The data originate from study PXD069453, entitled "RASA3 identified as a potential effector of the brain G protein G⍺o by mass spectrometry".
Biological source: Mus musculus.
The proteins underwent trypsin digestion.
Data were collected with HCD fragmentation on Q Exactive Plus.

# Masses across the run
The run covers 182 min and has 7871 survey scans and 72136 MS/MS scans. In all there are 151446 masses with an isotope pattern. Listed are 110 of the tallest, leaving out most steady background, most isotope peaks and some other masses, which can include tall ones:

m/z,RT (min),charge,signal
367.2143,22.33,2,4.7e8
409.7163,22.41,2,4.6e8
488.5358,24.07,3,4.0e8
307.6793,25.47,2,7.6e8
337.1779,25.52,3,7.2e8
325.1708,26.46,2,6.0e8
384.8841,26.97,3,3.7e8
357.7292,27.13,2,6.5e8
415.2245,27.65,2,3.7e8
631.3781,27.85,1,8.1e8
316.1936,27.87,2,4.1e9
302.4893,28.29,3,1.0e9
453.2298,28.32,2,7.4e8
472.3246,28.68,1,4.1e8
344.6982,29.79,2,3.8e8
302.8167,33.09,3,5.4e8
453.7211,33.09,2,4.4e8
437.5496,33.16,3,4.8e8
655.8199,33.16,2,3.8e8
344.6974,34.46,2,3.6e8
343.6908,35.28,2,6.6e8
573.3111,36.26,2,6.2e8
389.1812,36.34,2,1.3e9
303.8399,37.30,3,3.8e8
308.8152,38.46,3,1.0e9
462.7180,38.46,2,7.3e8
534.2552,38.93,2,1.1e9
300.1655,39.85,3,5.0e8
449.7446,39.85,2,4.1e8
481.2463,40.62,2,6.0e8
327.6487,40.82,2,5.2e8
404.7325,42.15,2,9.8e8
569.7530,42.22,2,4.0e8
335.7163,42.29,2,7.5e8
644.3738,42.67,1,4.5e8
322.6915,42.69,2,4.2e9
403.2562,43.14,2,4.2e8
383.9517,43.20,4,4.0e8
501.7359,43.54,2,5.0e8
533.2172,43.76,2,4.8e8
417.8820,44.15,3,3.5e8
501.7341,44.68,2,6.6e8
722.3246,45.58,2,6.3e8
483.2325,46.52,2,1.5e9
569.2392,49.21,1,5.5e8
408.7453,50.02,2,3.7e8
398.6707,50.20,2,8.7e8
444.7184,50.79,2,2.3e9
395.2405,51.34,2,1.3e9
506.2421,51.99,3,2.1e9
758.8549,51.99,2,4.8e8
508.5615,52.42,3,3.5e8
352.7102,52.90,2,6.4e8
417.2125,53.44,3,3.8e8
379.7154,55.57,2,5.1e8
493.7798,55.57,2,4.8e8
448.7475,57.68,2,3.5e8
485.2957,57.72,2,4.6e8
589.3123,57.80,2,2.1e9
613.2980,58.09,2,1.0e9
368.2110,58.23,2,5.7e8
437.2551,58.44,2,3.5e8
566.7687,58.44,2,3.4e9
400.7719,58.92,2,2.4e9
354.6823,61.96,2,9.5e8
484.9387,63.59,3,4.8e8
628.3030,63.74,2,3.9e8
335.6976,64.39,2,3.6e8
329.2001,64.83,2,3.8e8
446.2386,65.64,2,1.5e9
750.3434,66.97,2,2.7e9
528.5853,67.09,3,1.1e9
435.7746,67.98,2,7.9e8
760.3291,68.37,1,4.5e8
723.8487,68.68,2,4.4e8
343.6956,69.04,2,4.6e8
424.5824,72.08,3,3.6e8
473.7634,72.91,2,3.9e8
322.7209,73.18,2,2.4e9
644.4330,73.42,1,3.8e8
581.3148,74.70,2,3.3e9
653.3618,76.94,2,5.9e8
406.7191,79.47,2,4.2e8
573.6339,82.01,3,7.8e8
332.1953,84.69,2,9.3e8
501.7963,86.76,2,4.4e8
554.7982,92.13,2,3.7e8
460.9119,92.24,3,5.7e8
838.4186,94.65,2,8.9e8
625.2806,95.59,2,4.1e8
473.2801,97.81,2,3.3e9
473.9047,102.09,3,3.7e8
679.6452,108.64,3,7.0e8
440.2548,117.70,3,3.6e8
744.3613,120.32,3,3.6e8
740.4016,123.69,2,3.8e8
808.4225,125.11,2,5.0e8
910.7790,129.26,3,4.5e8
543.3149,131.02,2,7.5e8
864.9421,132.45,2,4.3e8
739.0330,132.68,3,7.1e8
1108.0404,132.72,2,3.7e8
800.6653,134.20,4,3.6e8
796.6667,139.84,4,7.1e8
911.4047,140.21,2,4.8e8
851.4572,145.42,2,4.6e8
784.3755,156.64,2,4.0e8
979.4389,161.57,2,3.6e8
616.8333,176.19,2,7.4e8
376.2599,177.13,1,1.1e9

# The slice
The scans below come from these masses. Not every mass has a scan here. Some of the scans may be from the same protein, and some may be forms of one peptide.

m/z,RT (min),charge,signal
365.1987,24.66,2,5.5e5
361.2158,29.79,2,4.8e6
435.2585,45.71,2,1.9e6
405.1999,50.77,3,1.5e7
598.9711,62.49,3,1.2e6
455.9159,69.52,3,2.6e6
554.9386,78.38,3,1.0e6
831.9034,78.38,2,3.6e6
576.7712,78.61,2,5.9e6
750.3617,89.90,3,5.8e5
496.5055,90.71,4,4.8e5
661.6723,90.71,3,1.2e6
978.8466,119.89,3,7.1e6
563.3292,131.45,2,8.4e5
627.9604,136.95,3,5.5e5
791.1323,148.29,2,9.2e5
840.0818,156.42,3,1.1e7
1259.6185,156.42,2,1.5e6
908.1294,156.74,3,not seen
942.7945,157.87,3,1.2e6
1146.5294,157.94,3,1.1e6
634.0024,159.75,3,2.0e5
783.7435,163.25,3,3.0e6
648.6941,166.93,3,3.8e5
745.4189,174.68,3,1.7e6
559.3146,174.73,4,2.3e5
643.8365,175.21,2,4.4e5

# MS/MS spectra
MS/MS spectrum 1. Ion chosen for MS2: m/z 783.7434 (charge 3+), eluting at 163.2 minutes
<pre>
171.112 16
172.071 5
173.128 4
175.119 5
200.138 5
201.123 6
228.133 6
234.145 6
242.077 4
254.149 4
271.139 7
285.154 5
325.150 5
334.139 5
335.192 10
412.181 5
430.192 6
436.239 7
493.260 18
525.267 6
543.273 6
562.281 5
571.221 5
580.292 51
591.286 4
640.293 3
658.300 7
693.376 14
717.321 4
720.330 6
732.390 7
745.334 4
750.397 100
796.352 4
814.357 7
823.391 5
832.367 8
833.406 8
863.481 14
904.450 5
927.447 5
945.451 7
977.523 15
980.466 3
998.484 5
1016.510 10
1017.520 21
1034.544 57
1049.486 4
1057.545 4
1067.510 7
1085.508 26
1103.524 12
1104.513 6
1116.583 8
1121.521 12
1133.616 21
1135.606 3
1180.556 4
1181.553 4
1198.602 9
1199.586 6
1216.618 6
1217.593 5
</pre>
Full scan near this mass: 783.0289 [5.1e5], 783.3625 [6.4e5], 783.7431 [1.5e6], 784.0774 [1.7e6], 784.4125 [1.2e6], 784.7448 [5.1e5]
Proposed sequence: GLGSDLDSSLASLVGNLGISGTTSK, near certain, 99%
From: Clathrin coat assembly protein AP180 (Snap91, Q61548)
Assignments: 171.112 (b2); 172.071 (int. GN); 173.128 (int. SL-CO); 200.138 (a3); 201.123 (int. SL); 228.133 (b3); 234.145 (y2); 271.139 (int. VGN); 285.154 (int. GNL); 335.192 (y3); 412.181 (b5-H2O); 430.192 (b5); 436.239 (y4); 493.260 (y5); 525.267 (b6-H2O); 543.273 (b6); 562.281 (y6-H2O); 580.292 (y6); 640.293 (b7-H2O); 658.300 (b7); 693.376 (y7); 732.390 (y8-H2O); 745.334 (b8); 750.397 (y8); 814.357 (b9-H2O); 832.367 (b9); 863.481 (y9); 927.447 (b10-H2O); 945.451 (b10); 977.523 (y10); 998.484 (b11-H2O); 1017.520 (y11-NH3); 1034.544 (y11); 1085.508 (b12-H2O); 1103.524 (b12); 1116.583 (y12-NH3); 1133.616 (y12); 1198.602 (b13-H2O)

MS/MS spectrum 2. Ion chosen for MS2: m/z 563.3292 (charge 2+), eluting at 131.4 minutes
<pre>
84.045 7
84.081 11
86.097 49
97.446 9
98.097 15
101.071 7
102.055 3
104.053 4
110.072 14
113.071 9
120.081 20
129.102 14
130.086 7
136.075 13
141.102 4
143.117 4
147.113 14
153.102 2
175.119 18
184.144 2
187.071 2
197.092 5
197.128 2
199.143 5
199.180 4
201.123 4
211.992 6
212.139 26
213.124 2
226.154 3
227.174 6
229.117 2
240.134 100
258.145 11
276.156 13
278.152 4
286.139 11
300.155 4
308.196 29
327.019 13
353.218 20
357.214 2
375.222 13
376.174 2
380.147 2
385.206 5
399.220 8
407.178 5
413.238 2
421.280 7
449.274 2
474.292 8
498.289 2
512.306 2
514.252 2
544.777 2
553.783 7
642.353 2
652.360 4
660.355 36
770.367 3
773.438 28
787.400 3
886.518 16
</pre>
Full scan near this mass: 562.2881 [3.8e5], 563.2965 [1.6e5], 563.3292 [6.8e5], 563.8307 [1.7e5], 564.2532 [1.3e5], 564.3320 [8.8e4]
Proposed sequence: (+26)-VNILGEVVEK, very likely, 85% / another sequence or form, long shot, 15%
From: Beta-adducin (Add2, Q9QYB8)
Assignments: 84.045 (immonium E-H2O); 84.081 (immonium K-NH3); 86.097 (immonium L/I); 98.097 (a1); 102.055 (immonium E); 129.102 (y1-H2O); 130.086 (y1-NH3); 147.113 (y1); 187.071 (int. GE); 199.143 (int. VV); 199.180 (int. IL-CO); 201.123 (int. EV-CO); 212.139 (a2); 227.174 (int. IL); 229.117 (int. EV); 240.134 (b2); 258.145 (y2-H2O); 276.156 (y2); 286.139 (int. GEV); 300.155 (int. LGE); 353.218 (b3); 357.214 (y3-H2O); 375.222 (y3); 385.206 (int. GEVV); 399.220 (int. LGEV); 413.238 (int. ILGE); 449.274 (b4-NH3); 474.292 (y4); 652.360 (b6); 660.355 (y6); 773.438 (y7); 886.518 (y8)

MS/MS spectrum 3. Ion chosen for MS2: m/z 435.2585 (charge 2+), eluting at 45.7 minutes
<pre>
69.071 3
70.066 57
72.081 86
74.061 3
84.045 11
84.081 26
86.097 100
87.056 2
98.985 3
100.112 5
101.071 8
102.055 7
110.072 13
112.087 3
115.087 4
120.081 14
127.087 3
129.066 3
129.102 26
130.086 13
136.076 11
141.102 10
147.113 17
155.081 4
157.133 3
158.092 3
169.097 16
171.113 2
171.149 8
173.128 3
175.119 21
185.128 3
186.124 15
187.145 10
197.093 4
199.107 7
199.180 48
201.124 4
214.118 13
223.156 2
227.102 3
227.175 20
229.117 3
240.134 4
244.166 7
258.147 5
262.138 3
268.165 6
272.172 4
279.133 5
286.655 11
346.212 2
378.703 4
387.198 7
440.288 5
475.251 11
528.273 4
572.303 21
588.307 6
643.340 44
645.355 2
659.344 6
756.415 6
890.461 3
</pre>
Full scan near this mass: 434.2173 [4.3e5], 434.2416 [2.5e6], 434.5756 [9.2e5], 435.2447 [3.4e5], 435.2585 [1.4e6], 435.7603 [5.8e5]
Proposed sequence: IIAPAEQK, near certain, 99%
From: Cytoplasmic dynein 2 heavy chain 1 (Dync2h1, Q45VK7)
Assignments: 70.066 (immonium P); 84.045 (immonium E-H2O); 84.081 (immonium K-NH3); 86.097 (immonium L/I); 101.071 (immonium Q); 102.055 (immonium E); 129.102 (y1-H2O); 130.086 (y1-NH3); 141.102 (int. AP-CO); 147.113 (y1); 157.133 (int. IA-CO); 169.097 (int. AP); 185.128 (int. IA); 199.180 (a2); 227.175 (b2); 240.134 (int. APA); 258.147 (y2-NH3); 286.655 (y5²⁺); 475.251 (y4); 572.303 (y5); 643.340 (y6)

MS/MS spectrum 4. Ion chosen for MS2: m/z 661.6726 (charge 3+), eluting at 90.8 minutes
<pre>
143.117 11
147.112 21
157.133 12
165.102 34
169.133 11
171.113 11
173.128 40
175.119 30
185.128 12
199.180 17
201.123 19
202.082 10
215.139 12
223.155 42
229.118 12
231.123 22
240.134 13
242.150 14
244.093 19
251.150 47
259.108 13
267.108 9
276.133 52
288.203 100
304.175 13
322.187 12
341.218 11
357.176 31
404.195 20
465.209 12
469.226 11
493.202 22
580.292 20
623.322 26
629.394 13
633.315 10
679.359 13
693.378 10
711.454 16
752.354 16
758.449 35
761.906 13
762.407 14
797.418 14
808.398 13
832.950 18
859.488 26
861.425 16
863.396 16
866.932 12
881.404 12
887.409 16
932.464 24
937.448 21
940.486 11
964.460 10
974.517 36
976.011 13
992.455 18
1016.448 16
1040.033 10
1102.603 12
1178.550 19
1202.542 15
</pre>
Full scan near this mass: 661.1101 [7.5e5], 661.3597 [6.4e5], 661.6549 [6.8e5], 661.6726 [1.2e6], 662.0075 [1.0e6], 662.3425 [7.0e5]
Proposed sequence: HLAETAEEKDTELLDLR, near certain, 99%
From: Neuron navigator 1 (Nav1, Q8CH77)
Assignments: 175.119 (y1); 223.155 (a2); 251.150 (b2); 288.203 (y2); 304.175 (b3-H2O); 322.187 (b3); 623.322 (b6); 629.394 (y5); 752.354 (b7); 758.449 (y6); 859.488 (y7); 863.396 (b8-H2O); 866.932 (y15²⁺); 881.404 (b8); 974.517 (y8); 992.455 (b9-NH3); 1102.603 (y9)

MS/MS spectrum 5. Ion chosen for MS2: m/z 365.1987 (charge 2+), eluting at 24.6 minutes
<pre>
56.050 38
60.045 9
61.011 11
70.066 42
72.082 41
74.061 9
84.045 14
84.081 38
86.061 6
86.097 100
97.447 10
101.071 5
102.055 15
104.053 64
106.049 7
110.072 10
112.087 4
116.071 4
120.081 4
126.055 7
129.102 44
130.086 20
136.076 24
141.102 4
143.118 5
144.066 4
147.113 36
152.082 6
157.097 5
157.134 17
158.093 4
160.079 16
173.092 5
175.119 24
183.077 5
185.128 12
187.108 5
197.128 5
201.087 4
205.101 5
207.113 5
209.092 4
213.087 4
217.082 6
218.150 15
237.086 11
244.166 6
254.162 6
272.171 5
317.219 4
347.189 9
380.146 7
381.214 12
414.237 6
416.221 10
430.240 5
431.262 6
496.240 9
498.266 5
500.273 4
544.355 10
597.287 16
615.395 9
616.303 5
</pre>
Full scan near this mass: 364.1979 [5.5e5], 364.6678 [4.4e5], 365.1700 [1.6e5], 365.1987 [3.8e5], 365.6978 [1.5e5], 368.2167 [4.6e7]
Proposed sequence: LAEPSGR, very likely, 90% / EAISPGR, long shot, 10%
More than one peptide fits the precursor and some of the fragments.
From: Dapper homolog 3 (Dact3, Q0PHV7)
Assignments (first sequence): 60.045 (immonium S); 70.066 (immonium P); 84.045 (immonium E-H2O); 86.097 (immonium L/I); 102.055 (immonium E); 112.087 (immonium R-NH3); 157.134 (a2); 158.093 (y1-NH3); 175.119 (y1); 185.128 (b2); 416.221 (y4); 498.266 (b5); 616.303 (y6)

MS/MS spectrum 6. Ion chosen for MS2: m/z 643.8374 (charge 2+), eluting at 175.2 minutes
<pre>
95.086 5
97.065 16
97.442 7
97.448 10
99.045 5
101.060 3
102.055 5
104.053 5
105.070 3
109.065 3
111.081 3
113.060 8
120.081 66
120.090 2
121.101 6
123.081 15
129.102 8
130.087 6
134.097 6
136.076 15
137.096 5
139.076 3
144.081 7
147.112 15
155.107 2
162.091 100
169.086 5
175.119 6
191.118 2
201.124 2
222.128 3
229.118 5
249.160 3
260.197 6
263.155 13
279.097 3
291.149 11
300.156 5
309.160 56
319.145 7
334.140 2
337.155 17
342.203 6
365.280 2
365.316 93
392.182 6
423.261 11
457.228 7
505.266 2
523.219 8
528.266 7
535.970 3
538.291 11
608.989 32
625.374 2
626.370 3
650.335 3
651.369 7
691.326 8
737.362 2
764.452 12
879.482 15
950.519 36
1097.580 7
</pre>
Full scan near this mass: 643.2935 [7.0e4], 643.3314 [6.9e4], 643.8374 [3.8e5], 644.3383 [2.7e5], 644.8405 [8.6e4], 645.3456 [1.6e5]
Proposed sequence: (ac)-FFADLLDYIK, likely, 80% / another sequence or form, long shot, 20%
From: Hypoxanthine-guanine phosphoribosyltransferase (Hprt1, P00493), if the peptide is right
Assignments: 120.081 (immonium F); 129.102 (y1-H2O); 130.087 (y1-NH3); 136.076 (immonium Y); 147.112 (y1); 162.091 (a1); 201.124 (int. DL-CO); 229.118 (int. DL); 260.197 (y2); 279.097 (int. DY); 300.156 (int. ADL); 309.160 (a2); 319.145 (b2-H2O); 334.140 (int. FAD); 337.155 (b2); 342.203 (int. DLL); 392.182 (int. LDY); 423.261 (y3); 457.228 (int. DLLD); 505.266 (int. LLDY); 523.219 (b4); 538.291 (y4); 651.369 (y5); 764.452 (y6); 879.482 (y7); 950.519 (y8); 1097.580 (y9)

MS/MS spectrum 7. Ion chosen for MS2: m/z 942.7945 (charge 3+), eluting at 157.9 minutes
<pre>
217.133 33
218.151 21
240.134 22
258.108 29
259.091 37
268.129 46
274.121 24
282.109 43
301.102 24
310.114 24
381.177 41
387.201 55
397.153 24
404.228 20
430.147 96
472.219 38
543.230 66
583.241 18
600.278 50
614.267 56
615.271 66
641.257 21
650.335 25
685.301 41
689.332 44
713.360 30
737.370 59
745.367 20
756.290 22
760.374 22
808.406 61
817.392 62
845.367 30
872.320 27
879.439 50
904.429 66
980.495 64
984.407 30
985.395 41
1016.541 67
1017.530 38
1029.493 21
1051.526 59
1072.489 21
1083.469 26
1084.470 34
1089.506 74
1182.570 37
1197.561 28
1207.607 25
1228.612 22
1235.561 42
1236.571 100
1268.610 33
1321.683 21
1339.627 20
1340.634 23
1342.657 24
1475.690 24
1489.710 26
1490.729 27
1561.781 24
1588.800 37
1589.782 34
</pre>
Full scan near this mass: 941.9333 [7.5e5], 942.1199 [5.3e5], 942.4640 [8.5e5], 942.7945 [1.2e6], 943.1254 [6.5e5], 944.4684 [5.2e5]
Proposed sequence: LAHSVSGQGDAAPHFVGVSM(ox)DAAGITQGK with an M+2 precursor, long shot, 30% / SGPFGQLFRPDNFIFGQTGAGNNWAK, long shot, 25% / another sequence or form, toss-up, 45%
More than one peptide fits the precursor and some of the fragments.
From: Ciliogenesis and planar polarity effector 1 (Cplane1, Q8CE72), if the peptide is right
Assignments (first sequence): 808.406 (y16-H2O²⁺); 817.392 (y16²⁺); 904.429 (y28³⁺); 1339.627 (b28²⁺); 1475.690 (b15)

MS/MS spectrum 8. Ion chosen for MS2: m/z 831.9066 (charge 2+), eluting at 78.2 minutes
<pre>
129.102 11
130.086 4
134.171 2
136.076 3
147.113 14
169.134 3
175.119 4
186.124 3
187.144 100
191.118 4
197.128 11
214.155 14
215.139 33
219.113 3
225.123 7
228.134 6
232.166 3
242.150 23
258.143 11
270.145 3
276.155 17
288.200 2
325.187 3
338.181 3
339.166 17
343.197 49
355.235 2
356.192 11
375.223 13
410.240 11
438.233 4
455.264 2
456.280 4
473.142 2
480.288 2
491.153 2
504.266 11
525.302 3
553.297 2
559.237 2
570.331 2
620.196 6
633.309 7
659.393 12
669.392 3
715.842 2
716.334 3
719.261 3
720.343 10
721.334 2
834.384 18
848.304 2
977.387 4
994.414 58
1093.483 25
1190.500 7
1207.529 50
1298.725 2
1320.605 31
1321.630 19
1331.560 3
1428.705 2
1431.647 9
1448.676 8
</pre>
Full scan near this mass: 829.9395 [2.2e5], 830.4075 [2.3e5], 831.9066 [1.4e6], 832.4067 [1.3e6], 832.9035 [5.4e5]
Proposed sequence: TIQLNVC(cam)NSEEVEK, near certain, 99%
From: D-beta-hydroxybutyrate dehydrogenase, mitochondrial (Bdh1, Q80XN0)
Assignments: 129.102 (y1-H2O); 130.086 (y1-NH3); 147.113 (y1); 187.144 (a2); 197.128 (b2-H2O); 214.155 (int. IQ-CO); 215.139 (b2); 228.134 (int. LN); 242.150 (int. IQ); 258.143 (y2-H2O); 276.155 (y2); 325.187 (b3-H2O); 343.197 (b3); 355.235 (int. IQL); 356.192 (int. QLN); 375.223 (y3); 455.264 (int. QLNV); 456.280 (b4); 491.153 (int. C(cam)NSE); 504.266 (y4); 553.297 (b5-NH3); 633.309 (y5); 669.392 (b6); 720.343 (y6); 834.384 (y7); 977.387 (y8-NH3); 994.414 (y8); 1093.483 (y9); 1190.500 (y10-NH3); 1207.529 (y10); 1320.605 (y11); 1431.647 (y12-NH3); 1448.676 (y12)

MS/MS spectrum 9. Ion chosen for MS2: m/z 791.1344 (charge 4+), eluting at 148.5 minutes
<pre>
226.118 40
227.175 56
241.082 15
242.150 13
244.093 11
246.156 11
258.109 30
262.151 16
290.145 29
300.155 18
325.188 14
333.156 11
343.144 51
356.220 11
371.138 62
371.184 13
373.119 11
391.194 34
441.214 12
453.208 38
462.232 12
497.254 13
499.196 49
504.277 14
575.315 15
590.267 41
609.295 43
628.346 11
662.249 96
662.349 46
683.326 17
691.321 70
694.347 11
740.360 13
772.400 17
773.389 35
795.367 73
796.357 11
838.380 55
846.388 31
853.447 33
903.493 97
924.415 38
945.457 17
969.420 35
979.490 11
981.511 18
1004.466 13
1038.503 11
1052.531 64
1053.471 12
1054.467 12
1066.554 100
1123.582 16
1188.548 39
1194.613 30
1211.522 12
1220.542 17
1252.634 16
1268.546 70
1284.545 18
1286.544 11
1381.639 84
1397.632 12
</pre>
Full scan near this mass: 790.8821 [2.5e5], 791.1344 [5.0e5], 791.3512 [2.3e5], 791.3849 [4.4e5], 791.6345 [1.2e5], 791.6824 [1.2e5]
Proposed sequence: unknown
Part of the spectrum fits: TVEEAAQLALDYMK [z=2] - 441.214 (y3); 740.360 (y6); 853.447 (y7); 981.511 (y8); 1123.582 (y10)

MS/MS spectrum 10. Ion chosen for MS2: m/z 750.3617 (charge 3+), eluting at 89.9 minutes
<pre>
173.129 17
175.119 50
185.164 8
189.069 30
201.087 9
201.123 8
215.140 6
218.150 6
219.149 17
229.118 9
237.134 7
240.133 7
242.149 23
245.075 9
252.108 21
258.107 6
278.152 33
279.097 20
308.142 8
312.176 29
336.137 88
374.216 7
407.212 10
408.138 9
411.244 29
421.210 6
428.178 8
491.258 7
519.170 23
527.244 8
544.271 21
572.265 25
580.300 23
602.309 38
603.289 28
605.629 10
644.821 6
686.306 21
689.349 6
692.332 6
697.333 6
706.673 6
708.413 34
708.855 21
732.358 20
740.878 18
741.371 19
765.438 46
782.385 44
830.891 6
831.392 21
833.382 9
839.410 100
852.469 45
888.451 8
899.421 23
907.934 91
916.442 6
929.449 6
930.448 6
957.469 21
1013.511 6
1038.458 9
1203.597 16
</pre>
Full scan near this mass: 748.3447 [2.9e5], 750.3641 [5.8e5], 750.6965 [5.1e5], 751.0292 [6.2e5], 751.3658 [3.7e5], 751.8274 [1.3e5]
Proposed sequence: MGFVHNFQESNSLRPVAC(cam)R, near certain, 99%
From: RAS guanyl-releasing protein 2 (Rasgrp2, Q9QUG9)
Assignments: 173.129 (int. SL-CO); 175.119 (y1); 189.069 (b2); 201.123 (int. SL); 237.134 (int. VH); 252.108 (int. HN); 258.107 (int. QE); 308.142 (a3); 336.137 (b3); 544.271 (a5); 572.265 (b5); 580.300 (y10²⁺); 602.309 (y5); 644.821 (y11²⁺); 686.306 (b6); 708.855 (y12²⁺); 741.371 (y6-NH3); 782.385 (y13²⁺); 830.891 (y14-NH3²⁺); 833.382 (b7); 839.410 (y14²⁺); 899.421 (y15-NH3²⁺); 907.934 (y15²⁺); 957.469 (y16²⁺)

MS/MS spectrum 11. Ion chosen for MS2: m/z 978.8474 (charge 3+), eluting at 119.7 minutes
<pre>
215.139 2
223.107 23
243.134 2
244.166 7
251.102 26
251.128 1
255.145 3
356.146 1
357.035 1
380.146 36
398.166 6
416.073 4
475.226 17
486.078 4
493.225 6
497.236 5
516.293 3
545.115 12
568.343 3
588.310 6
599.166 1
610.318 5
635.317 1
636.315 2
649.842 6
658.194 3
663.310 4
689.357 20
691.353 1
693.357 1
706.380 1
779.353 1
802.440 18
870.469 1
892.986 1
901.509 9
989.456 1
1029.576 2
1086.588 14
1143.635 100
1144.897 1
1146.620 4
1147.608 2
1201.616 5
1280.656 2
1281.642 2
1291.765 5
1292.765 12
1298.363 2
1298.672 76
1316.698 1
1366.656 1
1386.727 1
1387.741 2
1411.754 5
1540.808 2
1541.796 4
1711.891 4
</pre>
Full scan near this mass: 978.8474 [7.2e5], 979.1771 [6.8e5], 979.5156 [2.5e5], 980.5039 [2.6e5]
Proposed sequence: ATNSSWVVVFKALVTTHHLMVHGNER with an M+1 precursor, long shot, 35% / another sequence or form, likely, 65%
From: Clathrin coat assembly protein AP180 (Snap91, Q61548), if the peptide is right
Assignments: 475.226 (y4); 610.318 (b11²⁺); 802.440 (b15²⁺); 1201.616 (b11-H2O); 1386.727 (b13-NH3); 1387.741 (b13-NH3 13C)

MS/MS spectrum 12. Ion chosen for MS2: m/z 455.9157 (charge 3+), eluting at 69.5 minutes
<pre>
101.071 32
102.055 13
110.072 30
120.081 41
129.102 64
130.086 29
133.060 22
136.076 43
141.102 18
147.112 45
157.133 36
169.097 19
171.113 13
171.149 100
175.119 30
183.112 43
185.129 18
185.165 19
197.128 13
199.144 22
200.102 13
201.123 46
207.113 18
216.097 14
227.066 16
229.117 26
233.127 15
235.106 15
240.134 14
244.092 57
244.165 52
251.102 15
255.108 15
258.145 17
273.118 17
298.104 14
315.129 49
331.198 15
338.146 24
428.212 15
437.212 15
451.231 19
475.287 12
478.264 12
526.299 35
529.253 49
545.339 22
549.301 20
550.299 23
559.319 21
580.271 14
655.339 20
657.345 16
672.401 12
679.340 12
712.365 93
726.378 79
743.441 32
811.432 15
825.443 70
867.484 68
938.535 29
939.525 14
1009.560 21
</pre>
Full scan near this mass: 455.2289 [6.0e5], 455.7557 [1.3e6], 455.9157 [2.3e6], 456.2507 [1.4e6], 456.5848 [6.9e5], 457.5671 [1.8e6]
Proposed sequence: LDQALVAEHIEK, near certain, 99%
From: RAS guanyl-releasing protein 2 (Rasgrp2, Q9QUG9)
Assignments: 101.071 (immonium Q); 102.055 (immonium E); 110.072 (immonium H); 129.102 (y1-H2O); 130.086 (y1-NH3); 147.112 (y1); 201.123 (a2); 229.117 (b2); 258.145 (y2-H2O); 315.129 (int. DQA); 338.146 (int. AEH); 428.212 (b4); 437.212 (int. VAEH); 451.231 (int. AEHI); 526.299 (y4); 655.339 (y5); 726.378 (y6); 825.443 (y7); 938.535 (y8); 1009.560 (y9)

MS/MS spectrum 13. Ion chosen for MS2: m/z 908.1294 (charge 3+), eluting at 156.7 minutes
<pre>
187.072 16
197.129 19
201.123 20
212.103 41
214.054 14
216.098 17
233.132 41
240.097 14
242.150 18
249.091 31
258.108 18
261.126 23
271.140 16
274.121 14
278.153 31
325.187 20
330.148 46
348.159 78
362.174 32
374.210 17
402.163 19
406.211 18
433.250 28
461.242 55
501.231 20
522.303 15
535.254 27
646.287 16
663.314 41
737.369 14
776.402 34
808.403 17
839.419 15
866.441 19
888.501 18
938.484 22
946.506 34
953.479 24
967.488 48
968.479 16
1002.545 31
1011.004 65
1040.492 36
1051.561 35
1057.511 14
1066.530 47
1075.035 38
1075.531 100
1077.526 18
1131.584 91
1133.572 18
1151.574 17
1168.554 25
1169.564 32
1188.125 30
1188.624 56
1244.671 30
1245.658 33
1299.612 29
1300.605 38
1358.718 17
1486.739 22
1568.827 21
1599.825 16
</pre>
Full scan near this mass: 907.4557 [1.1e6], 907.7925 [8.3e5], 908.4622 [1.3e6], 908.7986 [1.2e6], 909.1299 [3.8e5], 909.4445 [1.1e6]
Proposed sequence: VTM(ox)ILQSPSFREELEGLIQEQMK, near certain, 99%
From: Beta-adducin (Add2, Q9QYB8)
Assignments: 187.072 (int. EG); 201.123 (b2); 216.098 (int. QS); 240.097 (int. QE-H2O); 242.150 (int. LQ); 249.091 (int. TM(ox)); 258.108 (int. QE); 261.126 (y2-NH3); 278.153 (y2); 330.148 (b3-H2O); 348.159 (b3); 362.174 (int. TM(ox)I); 374.210 (int. M(ox)IL); 406.211 (y3); 433.250 (a4); 461.242 (b4); 535.254 (y4); 646.287 (y5-NH3); 663.314 (y5); 776.402 (y6); 866.441 (y14-H2O²⁺); 946.506 (y8); 967.488 (y16²⁺); 1011.004 (y17²⁺); 1066.530 (y18-NH3²⁺); 1075.035 (y18²⁺); 1131.584 (y19²⁺); 1188.125 (y20²⁺); 1188.624 (y10)

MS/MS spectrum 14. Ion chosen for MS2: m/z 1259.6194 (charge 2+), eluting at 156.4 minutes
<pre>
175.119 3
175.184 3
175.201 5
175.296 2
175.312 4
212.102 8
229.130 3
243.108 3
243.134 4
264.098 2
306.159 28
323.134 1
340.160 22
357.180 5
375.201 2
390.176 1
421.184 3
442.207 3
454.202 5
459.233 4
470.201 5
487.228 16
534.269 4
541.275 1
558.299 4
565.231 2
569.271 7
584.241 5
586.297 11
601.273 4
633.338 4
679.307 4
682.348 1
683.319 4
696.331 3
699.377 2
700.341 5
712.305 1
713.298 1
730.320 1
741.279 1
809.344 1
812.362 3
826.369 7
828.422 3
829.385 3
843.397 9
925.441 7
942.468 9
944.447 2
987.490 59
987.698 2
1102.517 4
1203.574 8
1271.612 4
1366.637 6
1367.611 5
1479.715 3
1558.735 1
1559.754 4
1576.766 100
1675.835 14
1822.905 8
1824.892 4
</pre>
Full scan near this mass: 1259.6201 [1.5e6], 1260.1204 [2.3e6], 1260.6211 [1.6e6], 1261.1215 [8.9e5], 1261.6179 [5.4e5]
Proposed sequence: IENPNQFVPLYTDPQEVLDMR, near certain, 99%
From: Beta-adducin (Add2, Q9QYB8)
Assignments: 175.119 (y1); 212.102 (int. NP); 243.108 (int. NQ); 243.134 (b2); 306.159 (y2); 340.160 (int. PNQ); 357.180 (b3); 375.201 (int. QFV); 390.176 (int. NQF); 421.184 (y3); 454.202 (int. NPNQ); 487.228 (int. PNQF); 534.269 (y4); 586.297 (int. PNQFV); 633.338 (y5); 679.307 (b6-NH3); 696.331 (b6); 826.369 (b7-NH3); 843.397 (b7); 925.441 (b8-NH3); 942.468 (b8); 987.490 (y8); 1102.517 (y9); 1203.574 (y10); 1366.637 (y11); 1479.715 (y12); 1559.754 (y13-NH3); 1576.766 (y13); 1675.835 (y14); 1822.905 (y15)

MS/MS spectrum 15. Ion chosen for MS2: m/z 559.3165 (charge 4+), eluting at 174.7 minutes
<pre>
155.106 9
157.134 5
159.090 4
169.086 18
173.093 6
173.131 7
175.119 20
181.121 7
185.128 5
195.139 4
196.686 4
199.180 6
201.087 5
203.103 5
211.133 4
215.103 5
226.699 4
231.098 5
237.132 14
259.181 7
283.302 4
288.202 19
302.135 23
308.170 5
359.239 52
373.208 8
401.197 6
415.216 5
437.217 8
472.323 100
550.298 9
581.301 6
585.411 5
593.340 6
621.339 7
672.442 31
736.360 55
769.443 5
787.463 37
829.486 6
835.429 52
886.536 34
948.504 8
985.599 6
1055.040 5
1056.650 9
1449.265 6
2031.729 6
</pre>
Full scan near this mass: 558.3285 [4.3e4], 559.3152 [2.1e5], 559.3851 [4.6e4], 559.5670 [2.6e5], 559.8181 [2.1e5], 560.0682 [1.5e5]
Proposed sequence: VHAELADVLTEAVVDSILAIR, near certain, 99%
From: T-complex protein 1 subunit zeta (Cct6a, P80317)
Assignments: 157.134 (int. LA-CO); 173.093 (int. AE-CO); 175.119 (y1); 185.128 (int. LA); 201.087 (int. AE); 203.103 (int. TE-CO); 215.103 (int. DV); 231.098 (int. TE); 237.132 (b2); 288.202 (y2); 302.135 (int. TEA); 308.170 (b3); 359.239 (y3); 415.216 (int. LTEA); 437.217 (b4); 472.323 (y4); 550.298 (b5); 585.411 (y5); 593.340 (y11²⁺); 621.339 (b6); 672.442 (y6); 736.360 (b7); 769.443 (y7-H2O); 787.463 (y7); 835.429 (b8); 886.536 (y8); 948.504 (b9); 985.599 (y9); 1056.650 (y10)

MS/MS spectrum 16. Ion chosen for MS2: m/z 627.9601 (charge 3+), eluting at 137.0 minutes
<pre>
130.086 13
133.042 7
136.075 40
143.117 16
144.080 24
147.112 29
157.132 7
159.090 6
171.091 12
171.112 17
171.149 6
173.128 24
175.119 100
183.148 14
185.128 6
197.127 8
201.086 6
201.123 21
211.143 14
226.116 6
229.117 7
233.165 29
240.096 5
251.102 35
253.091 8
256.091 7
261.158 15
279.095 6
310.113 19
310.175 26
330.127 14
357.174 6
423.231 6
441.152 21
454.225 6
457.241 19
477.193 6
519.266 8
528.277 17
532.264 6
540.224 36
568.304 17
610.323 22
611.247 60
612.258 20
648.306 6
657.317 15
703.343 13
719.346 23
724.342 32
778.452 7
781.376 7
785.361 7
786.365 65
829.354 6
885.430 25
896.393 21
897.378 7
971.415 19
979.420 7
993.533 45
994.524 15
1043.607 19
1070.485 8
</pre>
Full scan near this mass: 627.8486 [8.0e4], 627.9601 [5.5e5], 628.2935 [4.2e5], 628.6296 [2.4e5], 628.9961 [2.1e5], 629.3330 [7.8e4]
Proposed sequence: N(deam)HGMVALGDTVEEAFYK, near certain, 98%
From: Beta-adducin (Add2, Q9QYB8)
Assignments: 130.086 (y1-NH3); 136.075 (immonium Y); 147.112 (y1); 253.091 (b2); 310.113 (b3); 310.175 (y2); 330.127 (int. EEA); 357.174 (int. ALGD); 441.152 (b4); 457.241 (y3); 477.193 (int. EEAF); 528.277 (y4); 540.224 (b5); 611.247 (b6); 657.317 (y5); 724.342 (b7); 781.376 (b8); 786.365 (y6); 885.430 (y7); 896.393 (b9); 979.420 (b10-H2O)

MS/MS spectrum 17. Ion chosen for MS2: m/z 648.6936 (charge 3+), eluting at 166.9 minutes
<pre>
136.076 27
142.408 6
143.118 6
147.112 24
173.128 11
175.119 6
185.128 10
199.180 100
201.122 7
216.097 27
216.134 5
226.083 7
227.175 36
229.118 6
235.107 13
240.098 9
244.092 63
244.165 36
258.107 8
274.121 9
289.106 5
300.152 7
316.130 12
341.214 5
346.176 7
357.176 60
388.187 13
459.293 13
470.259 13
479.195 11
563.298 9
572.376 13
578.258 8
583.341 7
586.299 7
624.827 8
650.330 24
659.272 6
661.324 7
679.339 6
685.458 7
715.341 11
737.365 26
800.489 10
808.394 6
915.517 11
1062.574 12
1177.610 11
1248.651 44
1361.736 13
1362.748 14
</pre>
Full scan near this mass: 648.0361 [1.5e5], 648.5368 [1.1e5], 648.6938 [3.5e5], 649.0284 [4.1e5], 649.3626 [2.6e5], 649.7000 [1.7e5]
Proposed sequence: LLNEIIADFDDLLSKPK, near certain, 99%
From: Adenylate cyclase type 2 (Adcy2, Q80TL1)
Assignments: 147.112 (y1); 173.128 (int. LS-CO); 185.128 (int. IA); 199.180 (a2); 201.122 (int. LS); 216.097 (int. NE-CO); 216.134 (int. SK); 226.083 (int. NE-H2O); 227.175 (b2); 229.118 (int. DL); 244.092 (int. NE); 244.165 (y2); 341.214 (b3); 357.176 (int. LNE); 459.293 (y4); 470.259 (b4); 572.376 (y5); 583.341 (b5); 624.827 (y11²⁺); 685.458 (y6); 800.489 (y7); 915.517 (y8); 1062.574 (y9); 1177.610 (y10); 1248.651 (y11); 1361.736 (y12); 1362.748 (y12 13C)

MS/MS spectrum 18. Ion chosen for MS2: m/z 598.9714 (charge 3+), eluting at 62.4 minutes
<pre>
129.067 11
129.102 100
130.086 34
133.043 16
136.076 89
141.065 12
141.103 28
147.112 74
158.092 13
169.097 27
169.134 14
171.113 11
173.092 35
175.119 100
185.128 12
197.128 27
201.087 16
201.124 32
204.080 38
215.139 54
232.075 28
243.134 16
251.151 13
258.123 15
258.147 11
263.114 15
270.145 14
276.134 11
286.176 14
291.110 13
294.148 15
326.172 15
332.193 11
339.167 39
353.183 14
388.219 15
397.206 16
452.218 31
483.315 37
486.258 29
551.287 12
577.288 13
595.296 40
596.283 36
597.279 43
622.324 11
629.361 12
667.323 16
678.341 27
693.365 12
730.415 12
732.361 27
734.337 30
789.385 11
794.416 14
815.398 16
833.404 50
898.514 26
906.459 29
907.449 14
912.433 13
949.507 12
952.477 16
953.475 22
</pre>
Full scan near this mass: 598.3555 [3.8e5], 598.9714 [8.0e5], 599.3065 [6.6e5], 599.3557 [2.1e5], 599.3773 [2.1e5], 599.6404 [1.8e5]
Proposed sequence: C(cam)AIHLHTPATAAVSAM(ox)K, near certain, 99%
From: Beta-adducin (Add2, Q9QYB8)
Assignments: 129.102 (y1-H2O); 130.086 (y1-NH3); 133.043 (a1); 147.112 (y1); 204.080 (a2); 232.075 (b2); 258.147 (int. AVS); 270.145 (int. TPA); 294.148 (y2); 388.219 (y4-CH4SO); 452.218 (y4); 551.287 (y5); 577.288 (b5-H2O); 595.296 (b5); 622.324 (y6); 629.361 (y7-CH4SO); 693.365 (y7); 730.415 (y8-CH4SO); 732.361 (b6); 794.416 (y8); 815.398 (b7-H2O); 833.404 (b7)

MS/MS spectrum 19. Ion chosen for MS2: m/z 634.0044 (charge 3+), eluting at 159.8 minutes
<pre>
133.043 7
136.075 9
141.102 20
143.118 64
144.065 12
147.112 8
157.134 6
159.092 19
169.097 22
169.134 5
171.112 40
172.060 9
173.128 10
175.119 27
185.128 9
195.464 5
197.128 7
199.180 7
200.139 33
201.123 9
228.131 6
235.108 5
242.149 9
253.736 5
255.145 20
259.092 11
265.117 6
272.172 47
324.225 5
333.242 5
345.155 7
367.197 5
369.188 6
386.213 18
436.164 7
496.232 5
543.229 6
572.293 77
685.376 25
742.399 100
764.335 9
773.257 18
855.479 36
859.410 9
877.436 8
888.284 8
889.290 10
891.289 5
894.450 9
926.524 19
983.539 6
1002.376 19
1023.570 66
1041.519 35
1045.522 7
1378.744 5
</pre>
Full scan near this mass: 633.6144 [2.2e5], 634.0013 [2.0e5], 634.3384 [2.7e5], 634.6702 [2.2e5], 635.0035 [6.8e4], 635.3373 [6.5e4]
Proposed sequence: GIASFQC(cam)LPALGLWNPR, near certain, 99%
From: Adhesion G protein-coupled receptor L1 (Adgrl1, Q80TR1)
Assignments: 133.043 (immonium C(cam)); 141.102 (int. PA-CO); 143.118 (a2); 157.134 (int. IA-CO); 159.092 (immonium W); 169.097 (int. PA); 171.112 (b2); 175.119 (y1); 185.128 (int. IA); 235.108 (int. SF); 242.149 (b3); 255.145 (y2-NH3); 272.172 (y2); 369.188 (y3-NH3); 386.213 (y3); 436.164 (int. FQC(cam)); 572.293 (y4); 685.376 (y5); 742.399 (y6); 764.335 (b7); 855.479 (y7); 859.410 (b8-H2O); 877.436 (b8); 926.524 (y8); 1023.570 (y9); 1045.522 (b10)

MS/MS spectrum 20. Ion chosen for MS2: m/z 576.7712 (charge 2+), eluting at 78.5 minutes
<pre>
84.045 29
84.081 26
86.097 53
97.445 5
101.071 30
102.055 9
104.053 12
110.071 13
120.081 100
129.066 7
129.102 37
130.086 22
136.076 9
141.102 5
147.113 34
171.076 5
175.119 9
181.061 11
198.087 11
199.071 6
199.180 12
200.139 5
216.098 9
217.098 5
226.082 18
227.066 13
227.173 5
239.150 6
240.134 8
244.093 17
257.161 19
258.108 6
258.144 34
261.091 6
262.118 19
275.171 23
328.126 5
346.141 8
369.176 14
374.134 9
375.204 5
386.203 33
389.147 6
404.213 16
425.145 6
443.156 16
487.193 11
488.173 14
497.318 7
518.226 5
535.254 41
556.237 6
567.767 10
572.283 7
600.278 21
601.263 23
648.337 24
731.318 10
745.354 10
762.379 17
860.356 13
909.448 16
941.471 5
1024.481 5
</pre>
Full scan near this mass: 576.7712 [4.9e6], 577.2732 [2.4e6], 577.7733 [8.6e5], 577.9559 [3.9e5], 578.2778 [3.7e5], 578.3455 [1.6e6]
Proposed sequence: QDFNLMEQK, near certain, 99%
From: Beta-adducin (Add2, Q9QYB8)
Assignments: 84.045 (immonium E-H2O); 84.081 (immonium K-NH3); 86.097 (immonium L/I); 101.071 (a1); 102.055 (immonium E); 104.053 (immonium M); 120.081 (immonium F); 129.102 (y1-H2O); 130.086 (y1-NH3); 147.113 (y1); 216.098 (a2); 226.082 (b2-H2O); 227.066 (b2-NH3); 244.093 (b2); 257.161 (y2-H2O); 258.108 (int. EQ); 258.144 (y2-NH3); 261.091 (int. ME); 262.118 (int. FN); 275.171 (y2); 374.134 (b3-NH3); 375.204 (int. FNL); 386.203 (y3-H2O); 389.147 (int. MEQ); 404.213 (y3); 487.193 (b4-H2O); 488.173 (b4-NH3); 518.226 (y4-NH3); 535.254 (y4); 567.767 (precursor-H2O²⁺); 600.278 (b5-H2O); 601.263 (b5-NH3); 648.337 (y5); 731.318 (b6-H2O); 745.354 (y6-NH3); 762.379 (y6); 860.356 (b7-H2O); 909.448 (y7); 1024.481 (y8)

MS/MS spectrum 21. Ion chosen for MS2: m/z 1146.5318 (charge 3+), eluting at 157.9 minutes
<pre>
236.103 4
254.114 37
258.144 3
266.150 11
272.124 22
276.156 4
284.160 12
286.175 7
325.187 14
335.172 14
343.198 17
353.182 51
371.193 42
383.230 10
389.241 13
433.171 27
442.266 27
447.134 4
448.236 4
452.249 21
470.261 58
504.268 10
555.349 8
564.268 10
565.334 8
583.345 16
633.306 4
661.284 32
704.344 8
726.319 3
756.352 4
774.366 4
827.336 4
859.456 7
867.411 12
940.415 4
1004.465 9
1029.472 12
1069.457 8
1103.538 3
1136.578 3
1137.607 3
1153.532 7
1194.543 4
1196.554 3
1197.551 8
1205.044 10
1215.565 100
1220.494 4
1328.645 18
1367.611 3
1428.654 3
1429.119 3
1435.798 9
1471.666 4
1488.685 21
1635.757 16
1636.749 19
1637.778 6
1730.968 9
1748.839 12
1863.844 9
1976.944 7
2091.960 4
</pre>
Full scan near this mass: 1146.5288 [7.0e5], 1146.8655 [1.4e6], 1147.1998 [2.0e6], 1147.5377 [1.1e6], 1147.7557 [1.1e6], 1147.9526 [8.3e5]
Proposed sequence: SPSVVISDDEPGYDLDLFC(cam)IPNHYAEDLEK, near certain, 99%
From: Hypoxanthine-guanine phosphoribosyltransferase (Hprt1, P00493)
Assignments: 254.114 (b3-H2O); 258.144 (y2-H2O); 266.150 (int. PSV-H2O); 272.124 (b3); 276.156 (y2); 284.160 (int. PSV); 286.175 (int. SVV); 325.187 (int. IPN); 343.198 (a4); 353.182 (b4-H2O); 371.193 (b4); 383.230 (int. PSVV); 389.241 (y3); 433.171 (int. PGYD); 442.266 (a5); 447.134 (int. SDDE); 452.249 (b5-H2O); 470.261 (b5); 504.268 (y4); 555.349 (a6); 565.334 (b6-H2O); 583.345 (b6); 633.306 (y5); 661.284 (int. PGYDLD); 704.344 (y6); 867.411 (y7); 1004.465 (y8); 1029.472 (b10); 1196.554 (y20-NH3²⁺); 1197.551 (y10-H2O); 1205.044 (y20²⁺); 1215.565 (y10); 1328.645 (y11); 1367.611 (b24²⁺); 1471.666 (y12-NH3); 1488.685 (y12); 1635.757 (y13); 1636.749 (y13 13C); 1748.839 (y14); 1863.844 (y15); 1976.944 (y16); 2091.960 (y17)

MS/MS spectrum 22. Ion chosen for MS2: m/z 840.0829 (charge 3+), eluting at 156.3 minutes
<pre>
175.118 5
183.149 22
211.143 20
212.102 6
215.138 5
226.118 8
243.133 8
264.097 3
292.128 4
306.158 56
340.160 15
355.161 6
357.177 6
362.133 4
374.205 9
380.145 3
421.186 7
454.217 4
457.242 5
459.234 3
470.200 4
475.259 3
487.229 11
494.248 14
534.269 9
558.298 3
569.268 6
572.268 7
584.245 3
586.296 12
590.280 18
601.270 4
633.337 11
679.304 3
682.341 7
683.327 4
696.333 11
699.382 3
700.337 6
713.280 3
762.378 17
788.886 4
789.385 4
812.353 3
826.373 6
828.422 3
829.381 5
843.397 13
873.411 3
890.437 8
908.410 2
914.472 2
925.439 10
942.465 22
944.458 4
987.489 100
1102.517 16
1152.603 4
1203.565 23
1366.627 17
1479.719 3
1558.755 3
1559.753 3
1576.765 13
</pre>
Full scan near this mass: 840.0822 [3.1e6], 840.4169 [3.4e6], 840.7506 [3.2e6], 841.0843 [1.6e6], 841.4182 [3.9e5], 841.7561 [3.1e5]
Same neutral mass as scan 14, at another charge and at about the same time. The peaks in common include that scan's y4, y5, y8, y9, y10, y11, y12 and y13.
Proposed sequence: IENPNQFVPLYTDPQEVLDMR, near certain, 99%
From: Beta-adducin (Add2, Q9QYB8)
Assignments: 175.118 (y1); 183.149 (int. PL-CO); 211.143 (int. PL); 212.102 (int. NP); 215.138 (a2); 226.118 (int. PQ); 243.133 (b2); 306.158 (y2); 340.160 (int. PNQ); 355.161 (int. PQE); 357.177 (b3); 362.133 (int. YTD-H2O); 374.205 (int. PLY); 380.145 (int. YTD); 421.186 (y3); 487.229 (int. PNQF); 494.248 (y8²⁺); 534.269 (y4); 586.296 (int. PNQFV); 590.280 (int. PLYTD); 633.337 (y5); 679.304 (b6-NH3); 682.341 (int. PQEVLD); 696.333 (b6); 762.378 (y6); 788.886 (y13²⁺); 789.385 (y13²⁺ 13C); 826.373 (b7-NH3); 843.397 (b7); 873.411 (y7-NH3); 890.437 (y7); 914.472 (a8); 925.439 (b8-NH3); 942.465 (b8); 987.489 (y8); 1102.517 (y9); 1152.603 (b10); 1203.565 (y10); 1366.627 (y11); 1479.719 (y12); 1558.755 (y13-H2O); 1559.753 (y13-H2O 13C); 1576.765 (y13)

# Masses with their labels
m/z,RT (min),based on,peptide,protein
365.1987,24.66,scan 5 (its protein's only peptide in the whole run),LAEPSGR,Dact3 (rests on one peptide)
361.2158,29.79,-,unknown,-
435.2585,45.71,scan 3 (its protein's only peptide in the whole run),IIAPAEQK,Dync2h1 (rests on one peptide)
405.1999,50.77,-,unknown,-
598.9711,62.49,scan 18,C(cam)AIHLHTPATAAVSAM(ox)K,Add2
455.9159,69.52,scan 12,LDQALVAEHIEK,Rasgrp2
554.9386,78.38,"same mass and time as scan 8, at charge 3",TIQLNVC(cam)NSEEVEK,Bdh1
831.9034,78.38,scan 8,TIQLNVC(cam)NSEEVEK,Bdh1
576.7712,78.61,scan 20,QDFNLMEQK,Add2
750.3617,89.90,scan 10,MGFVHNFQESNSLRPVAC(cam)R,Rasgrp2
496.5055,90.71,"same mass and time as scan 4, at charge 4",HLAETAEEKDTELLDLR,Nav1
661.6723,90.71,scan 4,HLAETAEEKDTELLDLR,Nav1
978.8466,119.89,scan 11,ATNSSWVVVFKALVTTHHLMVHGNER with an M+1 precursor (only a guess),"Snap91, if the peptide is right"
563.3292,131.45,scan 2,(+26)-VNILGEVVEK,Add2
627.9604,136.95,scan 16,N(deam)HGMVALGDTVEEAFYK,Add2
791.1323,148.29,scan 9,unknown,-
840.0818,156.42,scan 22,IENPNQFVPLYTDPQEVLDMR,Add2
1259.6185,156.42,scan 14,IENPNQFVPLYTDPQEVLDMR,Add2
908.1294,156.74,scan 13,VTM(ox)ILQSPSFREELEGLIQEQMK,Add2
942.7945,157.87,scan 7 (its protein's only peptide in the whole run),LAHSVSGQGDAAPHFVGVSM(ox)DAAGITQGK with an M+2 precursor (only a guess),"Cplane1, if the peptide is right (rests on one peptide)"
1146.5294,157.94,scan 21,SPSVVISDDEPGYDLDLFC(cam)IPNHYAEDLEK,Hprt1
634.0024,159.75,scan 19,GIASFQC(cam)LPALGLWNPR,Adgrl1
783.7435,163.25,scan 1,GLGSDLDSSLASLVGNLGISGTTSK,Snap91
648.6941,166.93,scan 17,LLNEIIADFDDLLSKPK,Adcy2
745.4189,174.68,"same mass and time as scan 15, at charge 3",VHAELADVLTEAVVDSILAIR,Cct6a
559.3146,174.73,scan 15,VHAELADVLTEAVVDSILAIR,Cct6a
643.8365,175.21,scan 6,(ac)-FFADLLDYIK (uncertain),"Hprt1, if the peptide is right"

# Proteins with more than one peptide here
- Scans 2, 13, 14, 16, 18, 20 and 22: 6 peptides of Beta-adducin (Add2, Q9QYB8). These scans cover residues 43-51, 54-76, 188-197, 224-240, 289-305 and 479-499 of its 725 residues.
- Scans 10 and 12: 2 peptides of RAS guanyl-releasing protein 2 (Rasgrp2, Q9QUG9). These scans cover residues 418-429 and 495-513 of its 608 residues.